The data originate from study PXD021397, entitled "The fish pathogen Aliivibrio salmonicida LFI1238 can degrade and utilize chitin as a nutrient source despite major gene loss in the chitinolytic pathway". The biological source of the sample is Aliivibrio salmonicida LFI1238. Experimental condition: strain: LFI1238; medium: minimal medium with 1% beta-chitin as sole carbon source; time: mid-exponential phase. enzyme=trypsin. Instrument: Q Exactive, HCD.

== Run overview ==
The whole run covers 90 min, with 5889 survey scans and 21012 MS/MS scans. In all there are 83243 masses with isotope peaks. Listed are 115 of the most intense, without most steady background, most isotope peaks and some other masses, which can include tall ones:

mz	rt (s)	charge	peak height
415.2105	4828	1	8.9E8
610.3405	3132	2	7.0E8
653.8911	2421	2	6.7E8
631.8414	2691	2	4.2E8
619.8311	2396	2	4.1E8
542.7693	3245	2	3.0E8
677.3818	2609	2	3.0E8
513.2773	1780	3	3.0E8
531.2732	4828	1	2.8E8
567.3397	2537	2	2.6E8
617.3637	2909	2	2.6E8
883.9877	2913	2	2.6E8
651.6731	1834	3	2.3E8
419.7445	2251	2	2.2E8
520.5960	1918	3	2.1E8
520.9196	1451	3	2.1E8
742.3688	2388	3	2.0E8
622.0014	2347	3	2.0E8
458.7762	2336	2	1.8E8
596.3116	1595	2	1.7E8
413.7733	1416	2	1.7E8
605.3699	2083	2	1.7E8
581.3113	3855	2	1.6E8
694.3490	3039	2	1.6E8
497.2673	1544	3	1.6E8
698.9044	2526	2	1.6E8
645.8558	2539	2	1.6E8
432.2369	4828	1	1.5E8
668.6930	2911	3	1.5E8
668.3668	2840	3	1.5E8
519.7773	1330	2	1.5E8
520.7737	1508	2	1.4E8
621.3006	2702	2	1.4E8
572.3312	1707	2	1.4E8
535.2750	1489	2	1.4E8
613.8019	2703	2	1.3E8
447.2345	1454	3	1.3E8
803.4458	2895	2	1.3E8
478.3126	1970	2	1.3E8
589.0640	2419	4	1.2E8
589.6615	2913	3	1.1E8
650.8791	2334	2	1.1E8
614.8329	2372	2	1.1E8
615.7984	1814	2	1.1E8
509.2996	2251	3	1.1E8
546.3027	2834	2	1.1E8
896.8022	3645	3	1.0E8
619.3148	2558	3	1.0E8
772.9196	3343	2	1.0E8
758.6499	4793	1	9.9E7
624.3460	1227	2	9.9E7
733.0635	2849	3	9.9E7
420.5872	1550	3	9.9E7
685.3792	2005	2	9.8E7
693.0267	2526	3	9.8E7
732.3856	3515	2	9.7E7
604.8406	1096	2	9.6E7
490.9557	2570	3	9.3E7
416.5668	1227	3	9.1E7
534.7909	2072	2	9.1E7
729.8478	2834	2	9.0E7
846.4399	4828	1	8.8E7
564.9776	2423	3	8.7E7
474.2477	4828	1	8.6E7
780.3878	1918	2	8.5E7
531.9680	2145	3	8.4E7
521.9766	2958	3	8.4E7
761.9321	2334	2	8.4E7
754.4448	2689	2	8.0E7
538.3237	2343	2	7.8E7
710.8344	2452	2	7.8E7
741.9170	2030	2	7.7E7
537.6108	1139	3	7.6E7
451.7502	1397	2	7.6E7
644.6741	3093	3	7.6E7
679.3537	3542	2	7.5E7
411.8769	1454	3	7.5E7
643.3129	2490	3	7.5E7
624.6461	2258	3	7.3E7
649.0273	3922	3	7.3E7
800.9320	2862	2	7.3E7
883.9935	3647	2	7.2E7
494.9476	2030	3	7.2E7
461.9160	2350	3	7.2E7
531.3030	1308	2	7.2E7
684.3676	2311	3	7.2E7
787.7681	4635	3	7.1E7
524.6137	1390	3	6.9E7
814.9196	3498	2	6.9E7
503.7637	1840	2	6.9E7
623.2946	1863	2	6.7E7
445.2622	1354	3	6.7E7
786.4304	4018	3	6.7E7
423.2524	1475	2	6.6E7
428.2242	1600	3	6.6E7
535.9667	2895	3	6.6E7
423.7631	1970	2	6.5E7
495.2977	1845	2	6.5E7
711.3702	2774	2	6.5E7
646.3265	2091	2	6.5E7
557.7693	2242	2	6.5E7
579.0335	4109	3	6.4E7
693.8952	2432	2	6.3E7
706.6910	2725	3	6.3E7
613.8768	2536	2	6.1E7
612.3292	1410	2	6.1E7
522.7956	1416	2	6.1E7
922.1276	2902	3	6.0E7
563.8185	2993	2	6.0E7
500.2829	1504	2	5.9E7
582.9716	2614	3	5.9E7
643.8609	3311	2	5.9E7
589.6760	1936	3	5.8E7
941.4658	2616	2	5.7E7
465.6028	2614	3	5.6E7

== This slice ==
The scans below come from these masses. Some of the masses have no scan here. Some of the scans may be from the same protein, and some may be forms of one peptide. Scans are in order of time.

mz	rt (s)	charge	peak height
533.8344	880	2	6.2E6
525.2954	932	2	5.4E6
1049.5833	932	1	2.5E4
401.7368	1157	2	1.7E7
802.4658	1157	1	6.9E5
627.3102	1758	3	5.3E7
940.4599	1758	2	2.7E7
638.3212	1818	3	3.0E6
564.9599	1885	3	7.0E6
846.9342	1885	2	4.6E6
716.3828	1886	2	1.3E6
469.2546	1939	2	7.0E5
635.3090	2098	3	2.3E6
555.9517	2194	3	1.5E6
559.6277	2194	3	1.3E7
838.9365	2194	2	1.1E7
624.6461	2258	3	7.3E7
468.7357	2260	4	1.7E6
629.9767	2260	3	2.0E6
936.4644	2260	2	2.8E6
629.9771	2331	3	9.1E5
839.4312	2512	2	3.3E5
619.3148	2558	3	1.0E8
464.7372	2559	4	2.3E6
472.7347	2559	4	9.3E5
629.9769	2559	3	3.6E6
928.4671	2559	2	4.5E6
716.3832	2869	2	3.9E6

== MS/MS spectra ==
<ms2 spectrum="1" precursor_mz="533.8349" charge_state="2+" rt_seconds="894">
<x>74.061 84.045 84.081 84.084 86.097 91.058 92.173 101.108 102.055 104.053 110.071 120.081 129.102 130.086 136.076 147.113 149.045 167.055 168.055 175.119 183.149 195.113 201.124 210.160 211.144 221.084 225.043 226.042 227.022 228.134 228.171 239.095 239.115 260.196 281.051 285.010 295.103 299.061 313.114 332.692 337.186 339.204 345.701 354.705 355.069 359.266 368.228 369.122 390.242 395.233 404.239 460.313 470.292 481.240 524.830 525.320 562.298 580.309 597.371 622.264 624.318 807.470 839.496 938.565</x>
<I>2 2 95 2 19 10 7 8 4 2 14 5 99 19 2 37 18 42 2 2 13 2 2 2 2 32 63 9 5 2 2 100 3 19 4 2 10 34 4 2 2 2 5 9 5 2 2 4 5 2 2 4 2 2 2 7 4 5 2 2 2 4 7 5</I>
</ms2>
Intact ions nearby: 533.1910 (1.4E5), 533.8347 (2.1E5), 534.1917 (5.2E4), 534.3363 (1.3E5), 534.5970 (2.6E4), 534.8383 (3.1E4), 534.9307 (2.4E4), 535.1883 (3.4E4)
Interpretation: KVELHTVIK
ID confidence: 99%
Source protein: Exported protein (VSAL_II0797, B6ES66)
Annotation: 74.061 is imm. T, 84.045 is imm. E-H2O, 84.081 is imm. K-NH3, 86.097 is imm. L/I, 101.108 is a(1), 102.055 is imm. E, 110.071 is imm. H, 129.102 is y(1)-H2O, 130.086 is y(1)-NH3, 147.113 is y(1), 210.160 is b(2)-H2O, 211.144 is b(2)-NH3, 228.171 is b(2), 260.196 is y(2), 339.204 is b(3)-H2O, 345.701 is b(6)-H2O^2, 354.705 is b(6)^2, 359.266 is y(3), 395.233 is b(7)-H2O^2, 404.239 is b(7)^2, 460.313 is y(4), 470.292 is b(4), 481.240 is ELHT internal, 524.830 is precursor-H2O^2, 525.320 is precursor-NH3^2, 597.371 is y(5), 807.470 is b(7), 839.496 is y(7), 938.565 is y(8)

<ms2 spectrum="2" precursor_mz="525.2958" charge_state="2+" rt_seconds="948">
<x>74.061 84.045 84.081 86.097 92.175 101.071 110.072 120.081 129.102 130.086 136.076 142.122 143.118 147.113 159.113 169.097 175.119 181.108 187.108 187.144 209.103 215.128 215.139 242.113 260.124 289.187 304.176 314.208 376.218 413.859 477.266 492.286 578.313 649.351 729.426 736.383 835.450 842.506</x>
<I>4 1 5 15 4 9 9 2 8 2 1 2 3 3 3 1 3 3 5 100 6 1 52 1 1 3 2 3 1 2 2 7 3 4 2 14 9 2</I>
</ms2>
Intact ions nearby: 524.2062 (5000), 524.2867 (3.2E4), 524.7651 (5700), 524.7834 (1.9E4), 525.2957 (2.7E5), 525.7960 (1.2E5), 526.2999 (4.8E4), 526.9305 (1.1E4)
Interpretation: TLVSATTSAAK
ID confidence: 99%
Source protein: Exported protein (VSAL_II0797, B6ES66)
Annotation: 74.061 is a(1), 84.081 is imm. K-NH3, 86.097 is imm. L/I, 129.102 is y(1)-H2O, 130.086 is y(1)-NH3, 147.113 is y(1), 159.113 is VS-CO internal, 169.097 is VS-H2O internal, 187.108 is VS internal, 187.144 is a(2), 215.139 is b(2), 242.113 is SAT-H2O internal, 260.124 is SAT internal, 289.187 is y(3), 314.208 is b(3), 376.218 is y(4), 477.266 is y(5), 578.313 is y(6), 649.351 is y(7), 736.383 is y(8), 835.450 is y(9)

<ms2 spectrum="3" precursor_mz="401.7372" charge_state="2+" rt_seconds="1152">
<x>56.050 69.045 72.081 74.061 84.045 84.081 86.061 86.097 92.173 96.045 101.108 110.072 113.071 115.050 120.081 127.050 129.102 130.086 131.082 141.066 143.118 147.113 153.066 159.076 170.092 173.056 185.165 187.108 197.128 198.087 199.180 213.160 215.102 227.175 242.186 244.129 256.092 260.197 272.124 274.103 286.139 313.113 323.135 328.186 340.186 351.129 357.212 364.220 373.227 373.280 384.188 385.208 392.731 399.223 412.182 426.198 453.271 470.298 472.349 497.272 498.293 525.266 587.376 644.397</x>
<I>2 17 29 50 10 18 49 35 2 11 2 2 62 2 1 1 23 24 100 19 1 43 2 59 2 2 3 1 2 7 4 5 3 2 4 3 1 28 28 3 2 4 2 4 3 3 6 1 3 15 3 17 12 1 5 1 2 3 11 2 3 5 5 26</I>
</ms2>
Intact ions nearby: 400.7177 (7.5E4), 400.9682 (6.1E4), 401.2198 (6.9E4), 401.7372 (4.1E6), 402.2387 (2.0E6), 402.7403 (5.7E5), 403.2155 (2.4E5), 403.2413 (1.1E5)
Interpretation: GTGDVLLK
ID confidence: 99%
Source protein: Exported protein (VSAL_I2192, B6EIK7)
Annotation: 72.081 is imm. V, 74.061 is imm. T, 84.081 is imm. K-NH3, 86.097 is imm. L/I, 101.108 is imm. K, 129.102 is y(1)-H2O, 130.086 is y(1)-NH3, 131.082 is a(2), 141.066 is b(2)-H2O, 147.113 is y(1), 159.076 is b(2), 173.056 is GD internal, 185.165 is VL-CO internal, 187.108 is DV-CO internal, 198.087 is b(3)-H2O, 199.180 is LL-CO internal, 213.160 is VL internal, 215.102 is DV internal, 227.175 is LL internal, 242.186 is y(2)-H2O, 256.092 is TGD-H2O internal, 260.197 is y(2), 272.124 is GDV internal, 274.103 is TGD internal, 313.113 is b(4)-H2O, 328.186 is DVL internal, 364.220 is y(7)-H2O^2, 373.227 is y(7)^2, 373.280 is y(3), 385.208 is GDVL internal, 392.731 is precursor-H2O^2, 412.182 is b(5)-H2O, 472.349 is y(4), 525.266 is b(6)-H2O, 587.376 is y(5), 644.397 is y(6)

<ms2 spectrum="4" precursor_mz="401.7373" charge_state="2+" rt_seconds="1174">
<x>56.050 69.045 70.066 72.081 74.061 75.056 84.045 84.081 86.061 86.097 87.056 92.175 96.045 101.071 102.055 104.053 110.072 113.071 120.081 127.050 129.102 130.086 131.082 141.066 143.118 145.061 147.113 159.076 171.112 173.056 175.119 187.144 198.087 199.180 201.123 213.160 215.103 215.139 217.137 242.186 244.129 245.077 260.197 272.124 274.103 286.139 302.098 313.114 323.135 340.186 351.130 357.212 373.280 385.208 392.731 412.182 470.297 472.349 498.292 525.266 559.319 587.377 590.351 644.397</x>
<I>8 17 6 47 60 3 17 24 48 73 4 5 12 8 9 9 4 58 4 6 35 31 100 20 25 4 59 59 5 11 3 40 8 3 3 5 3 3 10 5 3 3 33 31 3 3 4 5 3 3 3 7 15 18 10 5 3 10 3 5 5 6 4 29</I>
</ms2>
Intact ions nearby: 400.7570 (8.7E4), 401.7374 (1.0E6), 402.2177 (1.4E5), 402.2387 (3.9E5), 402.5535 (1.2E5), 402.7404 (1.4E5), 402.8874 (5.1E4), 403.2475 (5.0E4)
The same precursor as scan 3 and at about the same time. Shared peaks include that scan's b(2), y(1), y(2), y(3), y(4), y(5) and y(6).
Interpretation: GTGDVLLK
ID confidence: 99%
Source protein: Exported protein (VSAL_I2192, B6EIK7)
Annotation: 72.081 is imm. V, 74.061 is imm. T, 84.081 is imm. K-NH3, 86.097 is imm. L/I, 129.102 is y(1)-H2O, 130.086 is y(1)-NH3, 131.082 is a(2), 141.066 is b(2)-H2O, 145.061 is GD-CO internal, 147.113 is y(1), 159.076 is b(2), 173.056 is GD internal, 198.087 is b(3)-H2O, 213.160 is VL internal, 215.103 is DV internal, 242.186 is y(2)-H2O, 260.197 is y(2), 272.124 is GDV internal, 274.103 is TGD internal, 313.114 is b(4)-H2O, 373.280 is y(3), 385.208 is GDVL internal, 392.731 is precursor-H2O^2, 412.182 is b(5)-H2O, 472.349 is y(4), 525.266 is b(6)-H2O, 587.377 is y(5), 644.397 is y(6)

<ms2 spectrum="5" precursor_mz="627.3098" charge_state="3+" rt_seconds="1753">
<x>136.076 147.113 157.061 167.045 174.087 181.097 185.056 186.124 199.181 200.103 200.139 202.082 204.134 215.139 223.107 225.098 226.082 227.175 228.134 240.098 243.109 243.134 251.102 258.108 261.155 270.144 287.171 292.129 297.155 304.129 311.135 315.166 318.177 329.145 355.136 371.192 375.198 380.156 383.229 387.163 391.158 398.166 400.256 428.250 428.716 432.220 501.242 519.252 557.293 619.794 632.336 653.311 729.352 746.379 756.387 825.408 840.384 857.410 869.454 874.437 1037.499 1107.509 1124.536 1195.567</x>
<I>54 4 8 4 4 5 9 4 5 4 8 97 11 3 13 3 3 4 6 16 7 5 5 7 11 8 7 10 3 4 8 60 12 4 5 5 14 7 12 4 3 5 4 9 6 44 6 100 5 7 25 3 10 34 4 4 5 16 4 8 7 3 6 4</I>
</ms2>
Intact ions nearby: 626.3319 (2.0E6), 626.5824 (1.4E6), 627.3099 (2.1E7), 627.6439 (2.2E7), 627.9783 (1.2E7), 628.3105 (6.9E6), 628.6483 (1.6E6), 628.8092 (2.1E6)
Interpretation: SNLIEQASYQNLSGGGGGK
ID confidence: 99%
Source protein: Exported protein (VSAL_I2192, B6EIK7)
Annotation: 136.076 is imm. Y, 147.113 is y(1), 174.087 is a(2), 185.056 is b(2)-NH3, 186.124 is y(2)-H2O, 199.181 is LI-CO internal, 200.103 is QA internal, 200.139 is NL-CO internal, 202.082 is b(2), 204.134 is y(2), 215.139 is IE-CO internal, 223.107 is SY-CO internal, 227.175 is LI internal, 228.134 is NL internal, 240.098 is EQ-H2O internal, 243.109 is QN internal, 243.134 is IE internal, 251.102 is SY internal, 258.108 is EQ internal, 261.155 is y(3), 287.171 is a(3), 292.129 is YQ internal, 297.155 is b(3)-H2O, 311.135 is EQA-H2O internal, 315.166 is b(3), 318.177 is y(4), 329.145 is EQA internal, 371.192 is IEQ internal, 375.198 is y(5), 400.256 is a(4), 428.250 is b(4), 428.716 is y(10)-H2O^2, 432.220 is y(6), 501.242 is y(7)-H2O, 519.252 is y(7), 557.293 is b(5), 632.336 is y(8), 653.311 is y(14)-H2O^2, 729.352 is y(9)-NH3, 746.379 is y(9), 756.387 is b(7), 825.408 is b(8)-H2O, 857.410 is y(10)-NH3, 874.437 is y(10), 1037.499 is y(11), 1107.509 is y(12)-NH3, 1124.536 is y(12), 1195.567 is y(13)

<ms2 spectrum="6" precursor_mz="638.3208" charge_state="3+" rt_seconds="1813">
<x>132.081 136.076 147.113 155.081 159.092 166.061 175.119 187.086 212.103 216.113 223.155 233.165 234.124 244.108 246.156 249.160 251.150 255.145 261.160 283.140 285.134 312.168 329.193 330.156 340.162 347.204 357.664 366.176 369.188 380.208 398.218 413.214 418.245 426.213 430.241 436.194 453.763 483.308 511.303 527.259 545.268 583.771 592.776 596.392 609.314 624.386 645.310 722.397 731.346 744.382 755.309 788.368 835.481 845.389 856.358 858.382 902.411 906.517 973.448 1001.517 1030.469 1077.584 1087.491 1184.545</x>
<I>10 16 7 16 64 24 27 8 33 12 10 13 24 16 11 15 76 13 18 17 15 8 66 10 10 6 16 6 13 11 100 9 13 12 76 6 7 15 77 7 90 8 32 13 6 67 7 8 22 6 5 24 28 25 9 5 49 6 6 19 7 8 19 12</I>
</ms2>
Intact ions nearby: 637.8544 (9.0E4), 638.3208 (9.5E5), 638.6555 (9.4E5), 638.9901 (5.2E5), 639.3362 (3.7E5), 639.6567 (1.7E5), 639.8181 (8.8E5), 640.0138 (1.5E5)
Interpretation: no confident match

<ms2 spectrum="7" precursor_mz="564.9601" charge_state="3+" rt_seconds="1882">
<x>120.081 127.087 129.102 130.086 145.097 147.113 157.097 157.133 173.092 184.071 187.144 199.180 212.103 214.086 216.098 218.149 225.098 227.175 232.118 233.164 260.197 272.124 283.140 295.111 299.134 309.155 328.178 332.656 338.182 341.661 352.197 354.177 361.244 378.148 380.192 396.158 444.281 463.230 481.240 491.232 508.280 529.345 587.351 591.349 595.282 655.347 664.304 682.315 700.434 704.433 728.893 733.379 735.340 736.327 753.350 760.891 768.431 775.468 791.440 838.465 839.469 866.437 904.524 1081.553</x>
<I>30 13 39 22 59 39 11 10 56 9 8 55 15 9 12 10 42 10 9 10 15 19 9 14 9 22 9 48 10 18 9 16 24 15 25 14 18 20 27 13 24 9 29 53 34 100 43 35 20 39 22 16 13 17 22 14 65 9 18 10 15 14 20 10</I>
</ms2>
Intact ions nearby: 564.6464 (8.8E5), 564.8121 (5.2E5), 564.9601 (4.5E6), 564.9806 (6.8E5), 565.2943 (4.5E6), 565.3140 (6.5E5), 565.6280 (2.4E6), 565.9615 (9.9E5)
Interpretation: ATPPNATNSAIFM[+15.9949]TIK
ID confidence: 99%
Source protein: Exported protein (VSAL_II0797, B6ES66)
Annotation: 120.081 is imm. F, 129.102 is y(1)-H2O, 130.086 is y(1)-NH3, 145.097 is a(2), 147.113 is y(1), 173.092 is b(2), 260.197 is y(2), 283.140 is PNA internal, 309.155 is PPN internal, 328.178 is y(5)^2, 361.244 is y(3), 378.148 is FM[+15.9949]T-H2O internal, 380.192 is PPNA internal, 396.158 is FM[+15.9949]T internal, 444.281 is y(4)-CH4SO, 463.230 is b(5)-H2O, 481.240 is b(5), 508.280 is y(4), 591.349 is y(5)-CH4SO, 595.282 is PPNATN internal, 655.347 is y(5), 704.433 is y(6)-CH4SO, 728.893 is y(14)-CH4SO^2, 760.891 is y(14)^2, 768.431 is y(6), 775.468 is y(7)-CH4SO, 839.469 is y(7)

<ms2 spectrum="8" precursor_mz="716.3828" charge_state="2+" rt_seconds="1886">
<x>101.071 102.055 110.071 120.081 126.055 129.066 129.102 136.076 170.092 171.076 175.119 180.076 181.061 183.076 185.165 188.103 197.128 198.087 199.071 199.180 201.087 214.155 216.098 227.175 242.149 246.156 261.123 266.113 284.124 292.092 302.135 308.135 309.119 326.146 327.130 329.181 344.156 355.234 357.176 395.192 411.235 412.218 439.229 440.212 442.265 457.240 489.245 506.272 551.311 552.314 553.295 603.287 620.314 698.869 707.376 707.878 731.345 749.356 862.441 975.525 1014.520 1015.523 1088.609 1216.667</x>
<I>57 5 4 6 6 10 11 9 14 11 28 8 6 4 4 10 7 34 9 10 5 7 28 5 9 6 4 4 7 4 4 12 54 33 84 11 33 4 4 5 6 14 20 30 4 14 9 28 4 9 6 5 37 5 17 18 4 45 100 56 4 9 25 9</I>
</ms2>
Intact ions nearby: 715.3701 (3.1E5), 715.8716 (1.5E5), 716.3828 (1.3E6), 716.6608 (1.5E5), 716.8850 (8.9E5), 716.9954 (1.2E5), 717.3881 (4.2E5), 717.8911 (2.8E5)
Interpretation: QSQLIIENPYAR
ID confidence: 99%
Source protein: Exported protein (VSAL_II0797, B6ES66)
Annotation: 101.071 is a(1), 102.055 is imm. E, 136.076 is imm. Y, 175.119 is y(1), 188.103 is a(2), 198.087 is b(2)-H2O, 199.071 is b(2)-NH3, 199.180 is LI-CO internal, 214.155 is QL-CO internal, 216.098 is b(2), 227.175 is LI internal, 242.149 is QL internal, 246.156 is y(2), 261.123 is PY internal, 326.146 is b(3)-H2O, 327.130 is b(3)-NH3, 329.181 is SQL internal, 344.156 is b(3), 355.234 is QLI internal, 357.176 is IEN internal, 439.229 is b(4)-H2O, 440.212 is b(4)-NH3, 442.265 is SQLI internal, 457.240 is b(4), 489.245 is y(4)-NH3, 506.272 is y(4), 552.314 is b(5)-H2O, 553.295 is b(5)-NH3, 603.287 is y(5)-NH3, 620.314 is y(5), 707.376 is precursor-H2O^2, 707.878 is precursor-H2O^2 isotope, 731.345 is y(6)-H2O, 749.356 is y(6), 862.441 is y(7), 975.525 is y(8), 1088.609 is y(9), 1216.667 is y(10)

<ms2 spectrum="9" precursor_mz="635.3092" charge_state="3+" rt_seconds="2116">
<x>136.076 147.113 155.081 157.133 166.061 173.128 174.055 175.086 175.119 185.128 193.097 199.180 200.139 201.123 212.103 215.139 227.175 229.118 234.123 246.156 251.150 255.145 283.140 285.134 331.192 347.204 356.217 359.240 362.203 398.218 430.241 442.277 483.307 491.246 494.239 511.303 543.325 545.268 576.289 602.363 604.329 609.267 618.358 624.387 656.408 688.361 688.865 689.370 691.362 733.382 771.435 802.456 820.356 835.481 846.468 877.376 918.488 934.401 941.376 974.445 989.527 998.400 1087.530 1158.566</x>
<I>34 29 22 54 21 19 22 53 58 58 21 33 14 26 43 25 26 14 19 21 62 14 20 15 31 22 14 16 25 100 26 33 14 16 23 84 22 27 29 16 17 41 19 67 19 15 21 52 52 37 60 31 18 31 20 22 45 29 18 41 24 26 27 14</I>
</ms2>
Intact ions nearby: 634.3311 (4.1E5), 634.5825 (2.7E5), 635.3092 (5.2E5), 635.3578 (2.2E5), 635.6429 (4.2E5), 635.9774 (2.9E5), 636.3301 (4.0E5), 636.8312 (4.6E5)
Interpretation: IHFIIPGGAGGGW[+31.9898]DM[+15.9949]TAR
ID confidence: 85%
Source protein: Exported protein (VSAL_I2192, B6EIK7)
Annotation: 175.119 is y(1), 212.103 is PGG internal, 246.156 is y(2), 251.150 is b(2), 283.140 is PGGA internal, 347.204 is y(3), 398.218 is b(3), 430.241 is y(4)-CH4SO, 483.307 is a(4), 494.239 is y(4), 511.303 is b(4), 545.268 is y(5)-CH4SO, 609.267 is y(5), 624.387 is b(5), 820.356 is y(7)-CH4SO, 835.481 is b(8), 877.376 is y(8)-CH4SO, 934.401 is y(9)-CH4SO, 941.376 is y(8), 998.400 is y(9)

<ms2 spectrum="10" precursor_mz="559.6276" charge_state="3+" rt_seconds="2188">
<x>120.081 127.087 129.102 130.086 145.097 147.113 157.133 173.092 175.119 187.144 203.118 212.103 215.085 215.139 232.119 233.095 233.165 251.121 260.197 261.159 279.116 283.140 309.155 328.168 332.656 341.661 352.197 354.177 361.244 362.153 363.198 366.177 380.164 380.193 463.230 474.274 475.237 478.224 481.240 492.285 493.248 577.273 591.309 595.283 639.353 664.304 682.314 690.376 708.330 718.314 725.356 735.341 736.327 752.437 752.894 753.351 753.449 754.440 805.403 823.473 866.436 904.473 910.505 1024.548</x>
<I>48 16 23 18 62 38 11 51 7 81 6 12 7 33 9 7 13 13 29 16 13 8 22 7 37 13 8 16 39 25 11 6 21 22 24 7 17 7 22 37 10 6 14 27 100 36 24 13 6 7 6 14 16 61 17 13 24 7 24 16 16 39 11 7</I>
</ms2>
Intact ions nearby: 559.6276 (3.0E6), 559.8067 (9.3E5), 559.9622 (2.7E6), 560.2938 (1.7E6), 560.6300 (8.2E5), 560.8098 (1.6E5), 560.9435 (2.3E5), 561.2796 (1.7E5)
Compared with scan 7, this peptide measures about 16.00 Da lighter. Recurring here: scan 7's b(2), b(5), y(1), y(2) and y(3). Shifted by that mass, divided by the ion's charge: scan 7's y(4) to 492.285, y(5) to 639.353, y(6) to 752.437, y(7) to 823.473, y(14)^2 to 752.894.
Interpretation: ATPPNATNSAIFMTIK
ID confidence: 99%
Source protein: Exported protein (VSAL_II0797, B6ES66)
Annotation: 120.081 is imm. F, 129.102 is y(1)-H2O, 130.086 is y(1)-NH3, 145.097 is a(2), 147.113 is y(1), 173.092 is b(2), 212.103 is PN internal, 215.085 is MT-H2O internal, 233.095 is MT internal, 233.165 is IF-CO internal, 251.121 is FM-CO internal, 260.197 is y(2), 261.159 is IF internal, 279.116 is FM internal, 283.140 is PNA internal, 309.155 is PPN internal, 361.244 is y(3), 362.153 is FMT-H2O internal, 380.164 is FMT internal, 380.193 is PPNA internal, 463.230 is b(5)-H2O, 474.274 is y(4)-H2O, 481.240 is b(5), 492.285 is y(4), 493.248 is IFMT internal, 595.283 is PPNATN internal, 639.353 is y(5), 752.437 is y(6), 752.894 is y(14)^2, 823.473 is y(7), 910.505 is y(8), 1024.548 is y(9)
Another precursor seems to contribute: TIVDVLDSTR (2+), giving 175.119 is y(1), 215.139 is b(2), 363.198 is y(3), 478.224 is y(4), 591.309 is y(5), 690.376 is y(6), 805.403 is y(7), 904.473 is y(8)

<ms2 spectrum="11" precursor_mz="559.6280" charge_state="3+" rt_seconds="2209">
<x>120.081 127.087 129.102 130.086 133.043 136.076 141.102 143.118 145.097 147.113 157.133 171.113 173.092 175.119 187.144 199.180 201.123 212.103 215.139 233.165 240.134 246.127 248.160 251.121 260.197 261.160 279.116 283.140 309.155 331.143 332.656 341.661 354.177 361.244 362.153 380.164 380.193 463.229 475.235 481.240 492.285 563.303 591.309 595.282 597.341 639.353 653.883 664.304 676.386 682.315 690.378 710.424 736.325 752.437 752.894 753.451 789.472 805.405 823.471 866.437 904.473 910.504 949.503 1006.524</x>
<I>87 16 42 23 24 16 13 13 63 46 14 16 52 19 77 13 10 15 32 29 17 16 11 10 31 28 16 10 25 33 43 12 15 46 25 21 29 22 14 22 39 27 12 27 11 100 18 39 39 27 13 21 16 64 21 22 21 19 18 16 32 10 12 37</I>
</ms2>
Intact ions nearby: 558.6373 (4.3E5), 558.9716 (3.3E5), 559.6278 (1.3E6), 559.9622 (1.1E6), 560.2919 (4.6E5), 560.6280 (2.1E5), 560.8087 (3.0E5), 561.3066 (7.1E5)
The same precursor as scan 10 and at about the same time. Shared peaks include scan 10's y(2), y(3), y(4), y(5), y(6), y(7), y(8) and y(14)^2.
Interpretation: ATPPNATNSAIFMTIK
ID confidence: 99%
Source protein: Exported protein (VSAL_II0797, B6ES66)
Annotation: 120.081 is imm. F, 129.102 is y(1)-H2O, 130.086 is y(1)-NH3, 145.097 is a(2), 147.113 is y(1), 173.092 is b(2), 187.144 is TI-CO internal, 212.103 is PN internal, 215.139 is TI internal, 233.165 is IF-CO internal, 251.121 is FM-CO internal, 260.197 is y(2), 261.160 is IF internal, 279.116 is FM internal, 283.140 is PNA internal, 309.155 is PPN internal, 361.244 is y(3), 362.153 is FMT-H2O internal, 380.164 is FMT internal, 380.193 is PPNA internal, 463.229 is b(5)-H2O, 481.240 is b(5), 492.285 is y(4), 563.303 is y(10)^2, 595.282 is PPNATN internal, 639.353 is y(5), 752.437 is y(6), 752.894 is y(14)^2, 823.471 is y(7), 910.504 is y(8)

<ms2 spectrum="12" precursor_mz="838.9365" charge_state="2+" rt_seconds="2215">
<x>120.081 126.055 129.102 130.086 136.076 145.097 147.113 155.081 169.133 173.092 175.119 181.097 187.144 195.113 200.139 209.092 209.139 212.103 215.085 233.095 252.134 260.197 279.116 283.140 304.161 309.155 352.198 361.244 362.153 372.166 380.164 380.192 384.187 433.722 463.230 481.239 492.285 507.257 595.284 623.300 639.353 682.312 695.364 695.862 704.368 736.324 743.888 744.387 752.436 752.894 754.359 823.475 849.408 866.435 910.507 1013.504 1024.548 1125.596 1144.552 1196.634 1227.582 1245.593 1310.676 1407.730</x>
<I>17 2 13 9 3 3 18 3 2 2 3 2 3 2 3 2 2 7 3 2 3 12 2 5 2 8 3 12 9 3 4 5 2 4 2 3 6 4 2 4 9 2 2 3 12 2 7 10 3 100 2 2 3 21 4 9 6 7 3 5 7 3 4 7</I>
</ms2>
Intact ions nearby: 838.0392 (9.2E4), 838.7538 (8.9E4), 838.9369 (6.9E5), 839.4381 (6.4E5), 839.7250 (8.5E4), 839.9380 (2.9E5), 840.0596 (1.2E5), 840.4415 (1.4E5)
Same neutral mass as scan 10, in a different charge state and at about the same time. The peaks in common include that scan's y(3), y(4), y(5), y(6), y(7), y(8), y(9) and y(14)^2.
Interpretation: ATPPNATNSAIFMTIK
ID confidence: 99%
Source protein: Exported protein (VSAL_II0797, B6ES66)
Annotation: 120.081 is imm. F, 129.102 is y(1)-H2O, 130.086 is y(1)-NH3, 145.097 is a(2), 147.113 is y(1), 155.081 is b(2)-H2O, 173.092 is b(2), 195.113 is PP internal, 212.103 is PN internal, 215.085 is MT-H2O internal, 233.095 is MT internal, 252.134 is b(3)-H2O, 260.197 is y(2), 279.116 is FM internal, 283.140 is PNA internal, 309.155 is PPN internal, 361.244 is y(3), 362.153 is FMT-H2O internal, 380.164 is FMT internal, 380.192 is PPNA internal, 384.187 is PNAT internal, 463.230 is b(5)-H2O, 481.239 is b(5), 492.285 is y(4), 595.284 is PPNATN internal, 639.353 is y(5), 695.364 is y(13)-H2O^2, 695.862 is y(13)-NH3^2, 704.368 is y(13)^2, 743.888 is y(14)-H2O^2, 744.387 is y(14)-NH3^2, 752.436 is y(6), 752.894 is y(14)^2, 823.475 is y(7), 910.507 is y(8), 1024.548 is y(9), 1125.596 is y(10), 1196.634 is y(11), 1310.676 is y(12), 1407.730 is y(13)

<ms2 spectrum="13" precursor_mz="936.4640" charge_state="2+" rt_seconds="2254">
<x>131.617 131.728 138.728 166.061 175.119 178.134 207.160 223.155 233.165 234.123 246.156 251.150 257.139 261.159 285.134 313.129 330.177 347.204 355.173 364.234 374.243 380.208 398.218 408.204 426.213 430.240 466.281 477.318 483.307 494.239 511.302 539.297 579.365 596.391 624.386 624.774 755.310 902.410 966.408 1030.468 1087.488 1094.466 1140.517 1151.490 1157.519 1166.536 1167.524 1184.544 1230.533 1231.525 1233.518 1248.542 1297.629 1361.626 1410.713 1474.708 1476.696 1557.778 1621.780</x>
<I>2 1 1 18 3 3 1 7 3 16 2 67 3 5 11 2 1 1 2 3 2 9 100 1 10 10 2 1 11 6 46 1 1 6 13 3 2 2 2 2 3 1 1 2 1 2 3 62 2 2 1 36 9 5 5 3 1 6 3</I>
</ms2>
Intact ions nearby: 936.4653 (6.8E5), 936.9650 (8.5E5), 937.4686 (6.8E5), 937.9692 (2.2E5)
Compared with scan 9, the neutral mass is about 31.99 Da lighter. Shared peaks include scan 9's b(2), b(3), b(4), b(5), y(1), y(2), y(3) and y(4). Moved by the same mass: that scan's y(9) to 966.408.
Interpretation: IHFIIPGGAGGGWDM[+15.9949]TAR
ID confidence: 99%
Source protein: Exported protein (VSAL_I2192, B6EIK7)
Annotation: 175.119 is y(1), 223.155 is a(2), 233.165 is FI-CO internal, 246.156 is y(2), 251.150 is b(2), 257.139 is HF-CO internal, 261.159 is FI internal, 285.134 is HF internal, 330.177 is y(3)-NH3, 347.204 is y(3), 374.243 is FII internal, 380.208 is b(3)-H2O, 398.218 is b(3), 430.240 is y(4)-CH4SO, 483.307 is a(4), 494.239 is y(4), 511.302 is b(4), 539.297 is b(12)^2, 596.391 is a(5), 624.386 is b(5), 624.774 is y(13)^2, 902.410 is y(9)-CH4SO, 966.408 is y(9), 1030.468 is y(11)-CH4SO, 1087.488 is y(12)-CH4SO, 1094.466 is y(11), 1151.490 is y(12), 1184.544 is y(13)-CH4SO, 1230.533 is y(13)-H2O, 1231.525 is y(13)-NH3, 1248.542 is y(13), 1297.629 is y(14)-CH4SO, 1361.626 is y(14), 1410.713 is y(15)-CH4SO, 1474.708 is y(15), 1557.778 is y(16)-CH4SO, 1621.780 is y(16)

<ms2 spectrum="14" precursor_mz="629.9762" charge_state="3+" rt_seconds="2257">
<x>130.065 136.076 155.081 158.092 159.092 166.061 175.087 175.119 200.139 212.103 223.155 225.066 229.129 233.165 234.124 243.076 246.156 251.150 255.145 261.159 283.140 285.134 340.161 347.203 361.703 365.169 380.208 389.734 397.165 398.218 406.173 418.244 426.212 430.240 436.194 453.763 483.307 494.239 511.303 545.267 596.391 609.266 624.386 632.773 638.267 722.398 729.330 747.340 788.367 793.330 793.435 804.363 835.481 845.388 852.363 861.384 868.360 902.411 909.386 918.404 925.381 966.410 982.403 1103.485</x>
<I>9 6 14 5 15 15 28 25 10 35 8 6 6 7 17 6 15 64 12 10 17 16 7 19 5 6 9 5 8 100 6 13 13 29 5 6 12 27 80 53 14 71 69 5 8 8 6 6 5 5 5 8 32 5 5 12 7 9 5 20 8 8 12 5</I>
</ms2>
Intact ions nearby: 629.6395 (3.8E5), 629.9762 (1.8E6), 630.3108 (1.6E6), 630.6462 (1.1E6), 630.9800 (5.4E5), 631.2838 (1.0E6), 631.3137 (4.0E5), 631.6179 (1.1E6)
Against scan 13, the neutral mass is about 15.99 Da heavier. Shared peaks include scan 13's b(2), b(3), b(4), b(5), y(1), y(2), y(3) and y(4). Moved by the same mass, divided by the ion's charge: scan 13's y(9) to 982.403, y(13)^2 to 632.773.
Interpretation: IHFIIPGGAGGGW[+15.9949]DM[+15.9949]TAR
ID confidence: 90%
Source protein: Exported protein (VSAL_I2192, B6EIK7)
Annotation: 155.081 is PG internal, 158.092 is y(1)-NH3, 159.092 is imm. W, 175.119 is y(1), 212.103 is PGG internal, 223.155 is a(2), 229.129 is y(2)-NH3, 233.165 is FI-CO internal, 246.156 is y(2), 251.150 is b(2), 261.159 is FI internal, 283.140 is PGGA internal, 285.134 is HF internal, 340.161 is PGGAG internal, 347.203 is y(3), 380.208 is b(3)-H2O, 389.734 is b(7)^2, 397.165 is y(6)-H2O^2, 398.218 is b(3), 406.173 is y(6)^2, 418.244 is b(8)^2, 430.240 is y(4)-CH4SO, 453.763 is b(9)^2, 483.307 is a(4), 494.239 is y(4), 511.303 is b(4), 545.267 is y(5)-CH4SO, 596.391 is a(5), 609.266 is y(5), 624.386 is b(5), 632.773 is y(13)^2, 747.340 is y(6)-CH4SO, 793.330 is y(6)-H2O, 804.363 is y(7)-CH4SO, 835.481 is b(8), 861.384 is y(8)-CH4SO, 868.360 is y(7), 918.404 is y(9)-CH4SO, 925.381 is y(8), 982.403 is y(9), 1103.485 is y(12)-CH4SO

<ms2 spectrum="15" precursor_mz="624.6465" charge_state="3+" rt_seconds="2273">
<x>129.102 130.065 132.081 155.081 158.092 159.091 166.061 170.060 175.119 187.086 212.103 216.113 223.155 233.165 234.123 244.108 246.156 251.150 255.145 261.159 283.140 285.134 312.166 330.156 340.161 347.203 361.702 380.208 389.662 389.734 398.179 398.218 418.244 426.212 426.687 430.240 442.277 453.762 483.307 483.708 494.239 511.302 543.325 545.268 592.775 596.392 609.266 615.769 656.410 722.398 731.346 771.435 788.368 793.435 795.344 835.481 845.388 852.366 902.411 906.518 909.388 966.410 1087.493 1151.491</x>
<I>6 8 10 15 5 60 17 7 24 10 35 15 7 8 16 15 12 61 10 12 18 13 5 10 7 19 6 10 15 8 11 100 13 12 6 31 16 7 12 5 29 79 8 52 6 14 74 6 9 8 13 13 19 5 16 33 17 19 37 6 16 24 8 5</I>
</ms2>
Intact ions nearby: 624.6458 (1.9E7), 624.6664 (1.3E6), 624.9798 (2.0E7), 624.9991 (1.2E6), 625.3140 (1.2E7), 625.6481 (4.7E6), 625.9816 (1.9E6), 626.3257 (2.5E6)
Same neutral mass as scan 13, at another charge and at about the same time. Shared peaks include that scan's b(3), b(4), y(1), y(2), y(3), y(4), y(9) and y(12).
Interpretation: IHFIIPGGAGGGWDM[+15.9949]TAR
ID confidence: 99%
Source protein: Exported protein (VSAL_I2192, B6EIK7)
Annotation: 155.081 is PG internal, 158.092 is y(1)-NH3, 159.091 is imm. W, 175.119 is y(1), 212.103 is PGG internal, 216.113 is GW-CO internal, 223.155 is a(2), 233.165 is FI-CO internal, 244.108 is GW internal, 246.156 is y(2), 251.150 is b(2), 261.159 is FI internal, 283.140 is PGGA internal, 285.134 is HF internal, 340.161 is PGGAG internal, 347.203 is y(3), 380.208 is b(3)-H2O, 389.662 is y(6)-NH3^2, 389.734 is b(7)^2, 398.179 is y(6)^2, 398.218 is b(3), 418.244 is b(8)^2, 426.687 is y(7)^2, 430.240 is y(4)-CH4SO, 453.762 is b(9)^2, 483.307 is a(4), 483.708 is y(9)^2, 494.239 is y(4), 511.302 is b(4), 545.268 is y(5)-CH4SO, 609.266 is y(5), 615.769 is y(13)-H2O^2, 731.346 is y(6)-CH4SO, 788.368 is y(7)-CH4SO, 795.344 is y(6), 835.481 is b(8), 845.388 is y(8)-CH4SO, 852.366 is y(7), 902.411 is y(9)-CH4SO, 906.518 is b(9), 909.388 is y(8), 966.410 is y(9), 1087.493 is y(12)-CH4SO, 1151.491 is y(12)

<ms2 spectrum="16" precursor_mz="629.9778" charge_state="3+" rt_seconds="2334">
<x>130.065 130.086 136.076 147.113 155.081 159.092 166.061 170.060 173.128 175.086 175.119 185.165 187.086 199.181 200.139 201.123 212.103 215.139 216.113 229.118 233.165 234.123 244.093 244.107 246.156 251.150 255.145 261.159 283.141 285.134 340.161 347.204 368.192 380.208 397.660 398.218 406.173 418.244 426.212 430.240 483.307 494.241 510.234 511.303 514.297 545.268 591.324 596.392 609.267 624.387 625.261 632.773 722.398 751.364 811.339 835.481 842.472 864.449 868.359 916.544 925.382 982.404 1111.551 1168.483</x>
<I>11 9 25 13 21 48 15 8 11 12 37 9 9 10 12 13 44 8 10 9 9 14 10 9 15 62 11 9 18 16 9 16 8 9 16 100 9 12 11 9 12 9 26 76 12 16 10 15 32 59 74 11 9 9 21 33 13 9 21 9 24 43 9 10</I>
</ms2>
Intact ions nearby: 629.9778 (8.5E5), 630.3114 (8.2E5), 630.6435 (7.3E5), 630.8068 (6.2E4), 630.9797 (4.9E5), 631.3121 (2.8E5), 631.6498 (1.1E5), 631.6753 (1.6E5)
Against scan 9, this peptide measures about 15.99 Da lighter. The peaks in common include that scan's b(2), b(3), b(4), b(5), b(8), y(1), y(2) and y(3). Shifted by that mass: that scan's y(8) to 925.382, y(9) to 982.404.
Interpretation: IHFIIPGGAGGGWDM[+31.9898]TAR
ID confidence: 90%
Source protein: Exported protein (VSAL_I2192, B6EIK7)
Annotation: 155.081 is PG internal, 159.092 is imm. W, 175.119 is y(1), 212.103 is PGG internal, 216.113 is GW-CO internal, 233.165 is FI-CO internal, 244.107 is GW internal, 246.156 is y(2), 251.150 is b(2), 261.159 is FI internal, 283.141 is PGGA internal, 285.134 is HF internal, 340.161 is PGGAG internal, 347.204 is y(3), 380.208 is b(3)-H2O, 397.660 is y(6)-NH3^2, 398.218 is b(3), 406.173 is y(6)^2, 418.244 is b(8)^2, 483.307 is a(4), 510.234 is y(4), 511.303 is b(4), 596.392 is a(5), 624.387 is b(5), 625.261 is y(5), 632.773 is y(13)^2, 811.339 is y(6), 835.481 is b(8), 868.359 is y(7), 925.382 is y(8), 982.404 is y(9)

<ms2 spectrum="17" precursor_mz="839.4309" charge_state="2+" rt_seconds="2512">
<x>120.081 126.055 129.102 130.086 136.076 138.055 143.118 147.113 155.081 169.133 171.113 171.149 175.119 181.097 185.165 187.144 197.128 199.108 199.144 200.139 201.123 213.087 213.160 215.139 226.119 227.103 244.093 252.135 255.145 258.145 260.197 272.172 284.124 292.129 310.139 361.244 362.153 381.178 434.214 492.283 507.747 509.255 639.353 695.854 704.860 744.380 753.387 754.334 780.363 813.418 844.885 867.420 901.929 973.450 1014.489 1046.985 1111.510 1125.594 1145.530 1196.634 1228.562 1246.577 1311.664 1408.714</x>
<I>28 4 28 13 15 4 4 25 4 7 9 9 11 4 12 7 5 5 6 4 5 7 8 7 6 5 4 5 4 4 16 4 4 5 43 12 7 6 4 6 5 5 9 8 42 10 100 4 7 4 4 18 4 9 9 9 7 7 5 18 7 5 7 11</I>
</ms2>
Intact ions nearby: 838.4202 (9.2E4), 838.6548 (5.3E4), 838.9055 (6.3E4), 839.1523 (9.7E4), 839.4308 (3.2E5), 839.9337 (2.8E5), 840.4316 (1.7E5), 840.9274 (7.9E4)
Compared with scan 11, the neutral mass is about 0.99 Da heavier. Recurring here: that scan's y(1), y(2), y(3), y(4) and y(5). Shifted by that mass, divided by the ion's charge: that scan's y(14)^2 to 753.387.
Interpretation: ATPPN[+0.9840]ATNSAIFMTIK
ID confidence: 99%
Source protein: Exported protein (VSAL_II0797, B6ES66)
Annotation: 120.081 is imm. F, 129.102 is y(1)-H2O, 130.086 is y(1)-NH3, 147.113 is y(1), 155.081 is b(2)-H2O, 171.113 is TP-CO internal, 181.097 is TP-H2O internal, 187.144 is TI-CO internal, 197.128 is TI-H2O internal, 199.108 is TP internal, 213.087 is PN[+0.9840] internal, 215.139 is TI internal, 252.135 is b(3)-H2O, 260.197 is y(2), 284.124 is PN[+0.9840]A internal, 310.139 is PPN[+0.9840] internal, 361.244 is y(3), 381.178 is PPN[+0.9840]A internal, 492.283 is y(4), 639.353 is y(5), 695.854 is y(13)-H2O^2, 704.860 is y(13)^2, 744.380 is y(14)-H2O^2, 753.387 is y(14)^2, 1125.594 is y(10), 1196.634 is y(11), 1311.664 is y(12), 1408.714 is y(13)

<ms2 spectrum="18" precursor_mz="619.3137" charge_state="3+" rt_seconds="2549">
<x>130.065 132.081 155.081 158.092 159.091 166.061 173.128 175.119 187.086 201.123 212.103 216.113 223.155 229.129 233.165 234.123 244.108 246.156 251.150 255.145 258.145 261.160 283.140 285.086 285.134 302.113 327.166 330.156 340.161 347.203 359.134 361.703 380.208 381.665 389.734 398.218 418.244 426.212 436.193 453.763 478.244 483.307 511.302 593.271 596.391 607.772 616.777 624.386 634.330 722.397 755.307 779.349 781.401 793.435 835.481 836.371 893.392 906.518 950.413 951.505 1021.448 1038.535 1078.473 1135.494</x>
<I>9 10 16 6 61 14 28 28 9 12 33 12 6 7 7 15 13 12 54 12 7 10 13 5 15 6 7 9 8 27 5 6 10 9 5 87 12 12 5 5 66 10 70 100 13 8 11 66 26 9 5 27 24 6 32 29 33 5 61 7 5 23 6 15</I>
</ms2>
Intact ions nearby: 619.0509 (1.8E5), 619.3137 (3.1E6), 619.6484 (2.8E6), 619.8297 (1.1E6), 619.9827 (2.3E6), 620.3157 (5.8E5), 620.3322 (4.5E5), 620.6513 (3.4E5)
Compared with scan 13, the neutral mass is about 15.99 Da lighter. The peaks in common include scan 13's b(2), b(3), b(4), b(5), y(1), y(2) and y(3). Shifted by that mass, divided by the ion's charge: that scan's y(4) to 478.244, y(9) to 950.413, y(11) to 1078.473, y(12) to 1135.494, y(13)^2 to 616.777.
Interpretation: IHFIIPGGAGGGWDMTAR
ID confidence: 99%
Source protein: Exported protein (VSAL_I2192, B6EIK7)
Annotation: 155.081 is PG internal, 158.092 is y(1)-NH3, 159.091 is imm. W, 175.119 is y(1), 212.103 is PGG internal, 216.113 is GW-CO internal, 223.155 is a(2), 229.129 is y(2)-NH3, 233.165 is FI-CO internal, 244.108 is GW internal, 246.156 is y(2), 251.150 is b(2), 261.160 is FI internal, 283.140 is PGGA internal, 285.134 is HF internal, 302.113 is WD internal, 340.161 is PGGAG internal, 347.203 is y(3), 359.134 is GWD internal, 380.208 is b(3)-H2O, 381.665 is y(6)-NH3^2, 389.734 is b(7)^2, 398.218 is b(3), 418.244 is b(8)^2, 453.763 is b(9)^2, 478.244 is y(4), 483.307 is a(4), 511.302 is b(4), 593.271 is y(5), 596.391 is a(5), 607.772 is y(13)-H2O^2, 616.777 is y(13)^2, 624.386 is b(5), 779.349 is y(6), 835.481 is b(8), 836.371 is y(7), 893.392 is y(8), 906.518 is b(9), 950.413 is y(9), 1021.448 is y(10), 1078.473 is y(11), 1135.494 is y(12)
Another precursor seems to contribute: SLSGIFPQSFR (2+), giving 201.123 is b(2), 634.330 is y(5), 781.401 is y(6), 951.505 is y(8), 1038.535 is y(9)

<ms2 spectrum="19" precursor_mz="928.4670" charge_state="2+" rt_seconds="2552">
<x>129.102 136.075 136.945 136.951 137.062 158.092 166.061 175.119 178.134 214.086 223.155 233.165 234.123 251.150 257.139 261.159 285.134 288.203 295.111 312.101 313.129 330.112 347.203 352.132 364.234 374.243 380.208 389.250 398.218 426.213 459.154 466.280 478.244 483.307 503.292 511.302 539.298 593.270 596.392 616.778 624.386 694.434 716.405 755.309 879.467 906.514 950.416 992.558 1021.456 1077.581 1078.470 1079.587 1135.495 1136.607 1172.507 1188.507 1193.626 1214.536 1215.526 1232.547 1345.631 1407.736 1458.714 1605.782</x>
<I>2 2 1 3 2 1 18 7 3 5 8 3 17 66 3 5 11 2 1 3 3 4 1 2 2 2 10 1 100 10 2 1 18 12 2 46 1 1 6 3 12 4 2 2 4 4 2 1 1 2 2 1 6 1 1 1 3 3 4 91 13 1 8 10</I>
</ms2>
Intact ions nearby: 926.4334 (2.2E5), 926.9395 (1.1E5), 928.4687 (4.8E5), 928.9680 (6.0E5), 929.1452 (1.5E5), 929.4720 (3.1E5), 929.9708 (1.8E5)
The same neutral mass as scan 18, at another charge and at about the same time. Shared peaks include that scan's y(3), y(4), y(5), y(9), y(10), y(11), y(12) and y(13)^2.
Interpretation: IHFIIPGGAGGGWDMTAR
ID confidence: 99%
Source protein: Exported protein (VSAL_I2192, B6EIK7)
Annotation: 158.092 is y(1)-NH3, 175.119 is y(1), 223.155 is a(2), 233.165 is FI-CO internal, 251.150 is b(2), 257.139 is HF-CO internal, 261.159 is FI internal, 285.134 is HF internal, 347.203 is y(3), 374.243 is FII internal, 380.208 is b(3)-H2O, 398.218 is b(3), 478.244 is y(4), 483.307 is a(4), 511.302 is b(4), 539.298 is b(12)^2, 593.270 is y(5), 596.392 is a(5), 616.778 is y(13)^2, 624.386 is b(5), 906.514 is b(9), 950.416 is y(9), 1021.456 is y(10), 1077.581 is b(12), 1078.470 is y(11), 1135.495 is y(12), 1214.536 is y(13)-H2O, 1215.526 is y(13)-NH3, 1232.547 is y(13), 1345.631 is y(14), 1458.714 is y(15), 1605.782 is y(16)

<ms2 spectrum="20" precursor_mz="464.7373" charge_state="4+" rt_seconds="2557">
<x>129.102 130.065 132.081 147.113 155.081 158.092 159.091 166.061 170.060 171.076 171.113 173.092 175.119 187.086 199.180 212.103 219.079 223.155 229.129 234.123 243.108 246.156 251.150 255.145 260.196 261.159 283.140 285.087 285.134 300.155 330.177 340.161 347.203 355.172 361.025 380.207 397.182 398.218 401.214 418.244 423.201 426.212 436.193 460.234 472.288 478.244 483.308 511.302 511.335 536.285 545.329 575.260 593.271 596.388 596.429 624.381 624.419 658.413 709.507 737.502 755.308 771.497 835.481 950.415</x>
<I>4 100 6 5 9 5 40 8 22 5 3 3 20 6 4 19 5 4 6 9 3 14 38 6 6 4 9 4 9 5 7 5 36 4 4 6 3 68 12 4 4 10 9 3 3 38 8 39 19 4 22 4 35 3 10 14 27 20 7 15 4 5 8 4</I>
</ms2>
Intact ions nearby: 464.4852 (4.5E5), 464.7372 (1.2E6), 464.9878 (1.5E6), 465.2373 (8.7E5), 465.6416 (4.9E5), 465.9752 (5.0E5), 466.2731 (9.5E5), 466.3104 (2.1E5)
The same neutral mass as scan 19, in a different charge state and at about the same time. Shared peaks include scan 19's b(3), b(4), b(5), y(1), y(3), y(4), y(5) and y(9).
Interpretation: IHFIIPGGAGGGWDMTAR
ID confidence: 99%
Source protein: Exported protein (VSAL_I2192, B6EIK7)
Annotation: 155.081 is PG internal, 158.092 is y(1)-NH3, 159.091 is imm. W, 173.092 is TA internal, 175.119 is y(1), 212.103 is PGG internal, 223.155 is a(2), 229.129 is y(2)-NH3, 243.108 is GGAG internal, 246.156 is y(2), 251.150 is b(2), 261.159 is FI internal, 283.140 is PGGA internal, 285.134 is HF internal, 330.177 is y(3)-NH3, 340.161 is PGGAG internal, 347.203 is y(3), 380.207 is b(3)-H2O, 397.182 is PGGAGG internal, 398.218 is b(3), 418.244 is b(8)^2, 460.234 is precursor-H2O^4, 478.244 is y(4), 483.308 is a(4), 511.302 is b(4), 575.260 is y(5)-H2O, 593.271 is y(5), 596.388 is a(5), 624.381 is b(5), 835.481 is b(8), 950.415 is y(9)

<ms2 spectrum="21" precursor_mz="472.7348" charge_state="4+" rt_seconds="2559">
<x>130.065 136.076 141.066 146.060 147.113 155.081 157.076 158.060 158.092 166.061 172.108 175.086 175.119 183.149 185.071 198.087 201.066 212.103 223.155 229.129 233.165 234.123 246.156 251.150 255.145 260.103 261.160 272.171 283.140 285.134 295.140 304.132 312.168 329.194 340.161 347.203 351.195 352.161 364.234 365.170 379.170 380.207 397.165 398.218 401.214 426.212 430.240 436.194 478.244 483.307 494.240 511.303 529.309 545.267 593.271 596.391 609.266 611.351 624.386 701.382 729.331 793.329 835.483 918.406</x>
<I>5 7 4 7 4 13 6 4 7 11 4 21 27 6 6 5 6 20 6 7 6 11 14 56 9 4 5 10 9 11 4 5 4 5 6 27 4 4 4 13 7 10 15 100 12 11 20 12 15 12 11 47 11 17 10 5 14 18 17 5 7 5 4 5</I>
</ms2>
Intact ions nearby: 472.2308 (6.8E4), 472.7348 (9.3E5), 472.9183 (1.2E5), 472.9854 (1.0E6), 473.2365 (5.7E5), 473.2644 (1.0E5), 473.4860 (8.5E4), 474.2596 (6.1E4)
Same neutral mass as scan 16, in a different charge state, but 4 min later. A modification may sit on another residue here, which would move the fragments between the two sites. Recurring here: that scan's b(2), b(3), b(4), b(5), b(8), y(1), y(2) and y(3).
Interpretation: IHFIIPGGAGGGW[+31.9898]DMTAR
ID confidence: 85%
Source protein: Exported protein (VSAL_I2192, B6EIK7)
Annotation: 155.081 is PG internal, 158.092 is y(1)-NH3, 175.119 is y(1), 212.103 is PGG internal, 223.155 is a(2), 229.129 is y(2)-NH3, 233.165 is FI-CO internal, 246.156 is y(2), 251.150 is b(2), 261.160 is FI internal, 283.140 is PGGA internal, 285.134 is HF internal, 304.132 is MTA internal, 329.194 is y(3)-H2O, 340.161 is PGGAG internal, 347.203 is y(3), 380.207 is b(3)-H2O, 397.165 is y(6)-H2O^2, 398.218 is b(3), 478.244 is y(4), 483.307 is a(4), 511.303 is b(4), 593.271 is y(5), 596.391 is a(5), 624.386 is b(5), 793.329 is y(6)-H2O, 835.483 is b(8)

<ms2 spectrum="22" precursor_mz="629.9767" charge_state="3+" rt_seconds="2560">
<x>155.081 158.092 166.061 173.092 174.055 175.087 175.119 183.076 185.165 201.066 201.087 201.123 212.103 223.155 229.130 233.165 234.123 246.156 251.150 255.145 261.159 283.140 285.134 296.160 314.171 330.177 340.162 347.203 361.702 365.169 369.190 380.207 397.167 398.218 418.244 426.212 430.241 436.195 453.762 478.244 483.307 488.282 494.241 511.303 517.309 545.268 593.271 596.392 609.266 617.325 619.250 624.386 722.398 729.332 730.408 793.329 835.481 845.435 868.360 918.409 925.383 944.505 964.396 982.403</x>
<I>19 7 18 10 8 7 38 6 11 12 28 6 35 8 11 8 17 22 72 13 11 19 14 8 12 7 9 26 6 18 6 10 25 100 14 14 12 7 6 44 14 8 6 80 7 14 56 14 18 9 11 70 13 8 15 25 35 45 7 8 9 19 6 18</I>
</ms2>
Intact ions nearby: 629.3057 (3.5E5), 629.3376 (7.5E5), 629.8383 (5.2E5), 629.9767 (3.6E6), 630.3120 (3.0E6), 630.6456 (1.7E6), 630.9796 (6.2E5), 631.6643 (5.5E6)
The same neutral mass as scan 21, at another charge and at about the same time. The peaks in common include that scan's b(4), b(5), b(8), y(1), y(2), y(3), y(4) and y(5).
Interpretation: IHFIIPGGAGGGW[+31.9898]DMTAR
ID confidence: 90%
Source protein: Exported protein (VSAL_I2192, B6EIK7)
Annotation: 155.081 is PG internal, 158.092 is y(1)-NH3, 173.092 is TA internal, 175.119 is y(1), 212.103 is PGG internal, 223.155 is a(2), 229.130 is y(2)-NH3, 233.165 is FI-CO internal, 246.156 is y(2), 251.150 is b(2), 261.159 is FI internal, 283.140 is PGGA internal, 285.134 is HF internal, 330.177 is y(3)-NH3, 340.162 is PGGAG internal, 347.203 is y(3), 380.207 is b(3)-H2O, 397.167 is y(6)-H2O^2, 398.218 is b(3), 418.244 is b(8)^2, 453.762 is b(9)^2, 478.244 is y(4), 483.307 is a(4), 511.303 is b(4), 593.271 is y(5), 596.392 is a(5), 624.386 is b(5), 793.329 is y(6)-H2O, 835.481 is b(8), 868.360 is y(7), 925.383 is y(8), 964.396 is y(9)-H2O, 982.403 is y(9)

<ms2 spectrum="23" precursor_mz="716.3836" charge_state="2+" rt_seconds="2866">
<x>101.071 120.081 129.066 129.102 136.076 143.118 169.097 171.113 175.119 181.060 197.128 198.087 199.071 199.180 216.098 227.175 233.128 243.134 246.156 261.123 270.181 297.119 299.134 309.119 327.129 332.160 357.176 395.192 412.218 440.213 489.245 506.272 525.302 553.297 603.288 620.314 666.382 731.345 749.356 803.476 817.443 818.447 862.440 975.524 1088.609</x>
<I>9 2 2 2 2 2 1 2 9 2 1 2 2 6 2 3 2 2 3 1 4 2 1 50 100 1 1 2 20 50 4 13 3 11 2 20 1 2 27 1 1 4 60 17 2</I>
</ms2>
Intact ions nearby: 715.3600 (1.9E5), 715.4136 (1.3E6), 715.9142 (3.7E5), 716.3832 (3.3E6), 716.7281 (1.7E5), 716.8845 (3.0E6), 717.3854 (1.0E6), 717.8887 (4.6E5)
Same precursor as scan 8, but 16 min later. Recurring here: scan 8's y(1), y(2), y(4), y(5), y(6), y(7), y(8) and y(9).
Interpretation: QSQLIIENPYAR
ID confidence: 99%
Source protein: Exported protein (VSAL_II0797, B6ES66)
Annotation: 101.071 is a(1), 136.076 is imm. Y, 175.119 is y(1), 198.087 is b(2)-H2O, 199.071 is b(2)-NH3, 199.180 is LI-CO internal, 216.098 is b(2), 227.175 is LI internal, 233.128 is PY-CO internal, 243.134 is IE internal, 246.156 is y(2), 261.123 is PY internal, 327.129 is b(3)-NH3, 332.160 is PYA internal, 357.176 is IEN internal, 440.213 is b(4)-NH3, 489.245 is y(4)-NH3, 506.272 is y(4), 553.297 is b(5)-NH3, 603.288 is y(5)-NH3, 620.314 is y(5), 666.382 is b(6)-NH3, 731.345 is y(6)-H2O, 749.356 is y(6), 862.440 is y(7), 975.524 is y(8), 1088.609 is y(9)

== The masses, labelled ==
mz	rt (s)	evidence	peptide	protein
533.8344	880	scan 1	KVELHTVIK	Exported protein (B6ES66)
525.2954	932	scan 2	TLVSATTSAAK	Exported protein (B6ES66)
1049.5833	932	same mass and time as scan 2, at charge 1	TLVSATTSAAK	Exported protein (B6ES66)
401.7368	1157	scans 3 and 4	GTGDVLLK	Exported protein (B6EIK7)
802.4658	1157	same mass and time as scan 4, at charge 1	GTGDVLLK	Exported protein (B6EIK7)
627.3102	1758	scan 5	SNLIEQASYQNLSGGGGGK	Exported protein (B6EIK7)
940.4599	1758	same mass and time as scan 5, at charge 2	SNLIEQASYQNLSGGGGGK	Exported protein (B6EIK7)
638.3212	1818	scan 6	unknown	-
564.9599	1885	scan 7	ATPPNATNSAIFM[+15.9949]TIK	Exported protein (B6ES66)
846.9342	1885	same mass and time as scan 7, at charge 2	ATPPNATNSAIFM[+15.9949]TIK	Exported protein (B6ES66)
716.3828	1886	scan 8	QSQLIIENPYAR	Exported protein (B6ES66)
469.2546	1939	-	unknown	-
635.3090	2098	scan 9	IHFIIPGGAGGGW[+31.9898]DM[+15.9949]TAR	Exported protein (B6EIK7)
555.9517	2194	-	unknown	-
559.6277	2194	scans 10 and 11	ATPPNATNSAIFMTIK	Exported protein (B6ES66)
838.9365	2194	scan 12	ATPPNATNSAIFMTIK	Exported protein (B6ES66)
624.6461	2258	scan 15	IHFIIPGGAGGGWDM[+15.9949]TAR	Exported protein (B6EIK7)
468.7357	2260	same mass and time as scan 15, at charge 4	IHFIIPGGAGGGWDM[+15.9949]TAR	Exported protein (B6EIK7)
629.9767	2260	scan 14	IHFIIPGGAGGGW[+15.9949]DM[+15.9949]TAR	Exported protein (B6EIK7)
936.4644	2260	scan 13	IHFIIPGGAGGGWDM[+15.9949]TAR	Exported protein (B6EIK7)
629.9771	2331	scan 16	IHFIIPGGAGGGWDM[+31.9898]TAR	Exported protein (B6EIK7)
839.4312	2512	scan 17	ATPPN[+0.9840]ATNSAIFMTIK	Exported protein (B6ES66)
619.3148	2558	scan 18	IHFIIPGGAGGGWDMTAR	Exported protein (B6EIK7)
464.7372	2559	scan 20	IHFIIPGGAGGGWDMTAR	Exported protein (B6EIK7)
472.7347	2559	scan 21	IHFIIPGGAGGGW[+31.9898]DMTAR	Exported protein (B6EIK7)
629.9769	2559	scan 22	IHFIIPGGAGGGW[+31.9898]DMTAR	Exported protein (B6EIK7)
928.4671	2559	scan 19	IHFIIPGGAGGGWDMTAR	Exported protein (B6EIK7)
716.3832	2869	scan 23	QSQLIIENPYAR	Exported protein (B6ES66)

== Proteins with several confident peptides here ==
- Scans 1, 2, 7, 8, 10, 11, 12, 17 and 23: 4 peptides of Exported protein (VSAL_II0797, B6ES66). These scans cover residues 20-47 and 55-74 of its 148 residues.
- Scans 3, 4, 5, 9, 13, 14, 15, 16, 18, 19, 20, 21 and 22: 3 peptides of Exported protein (VSAL_I2192, B6EIK7). These scans cover residues 35-79 of its 328 residues.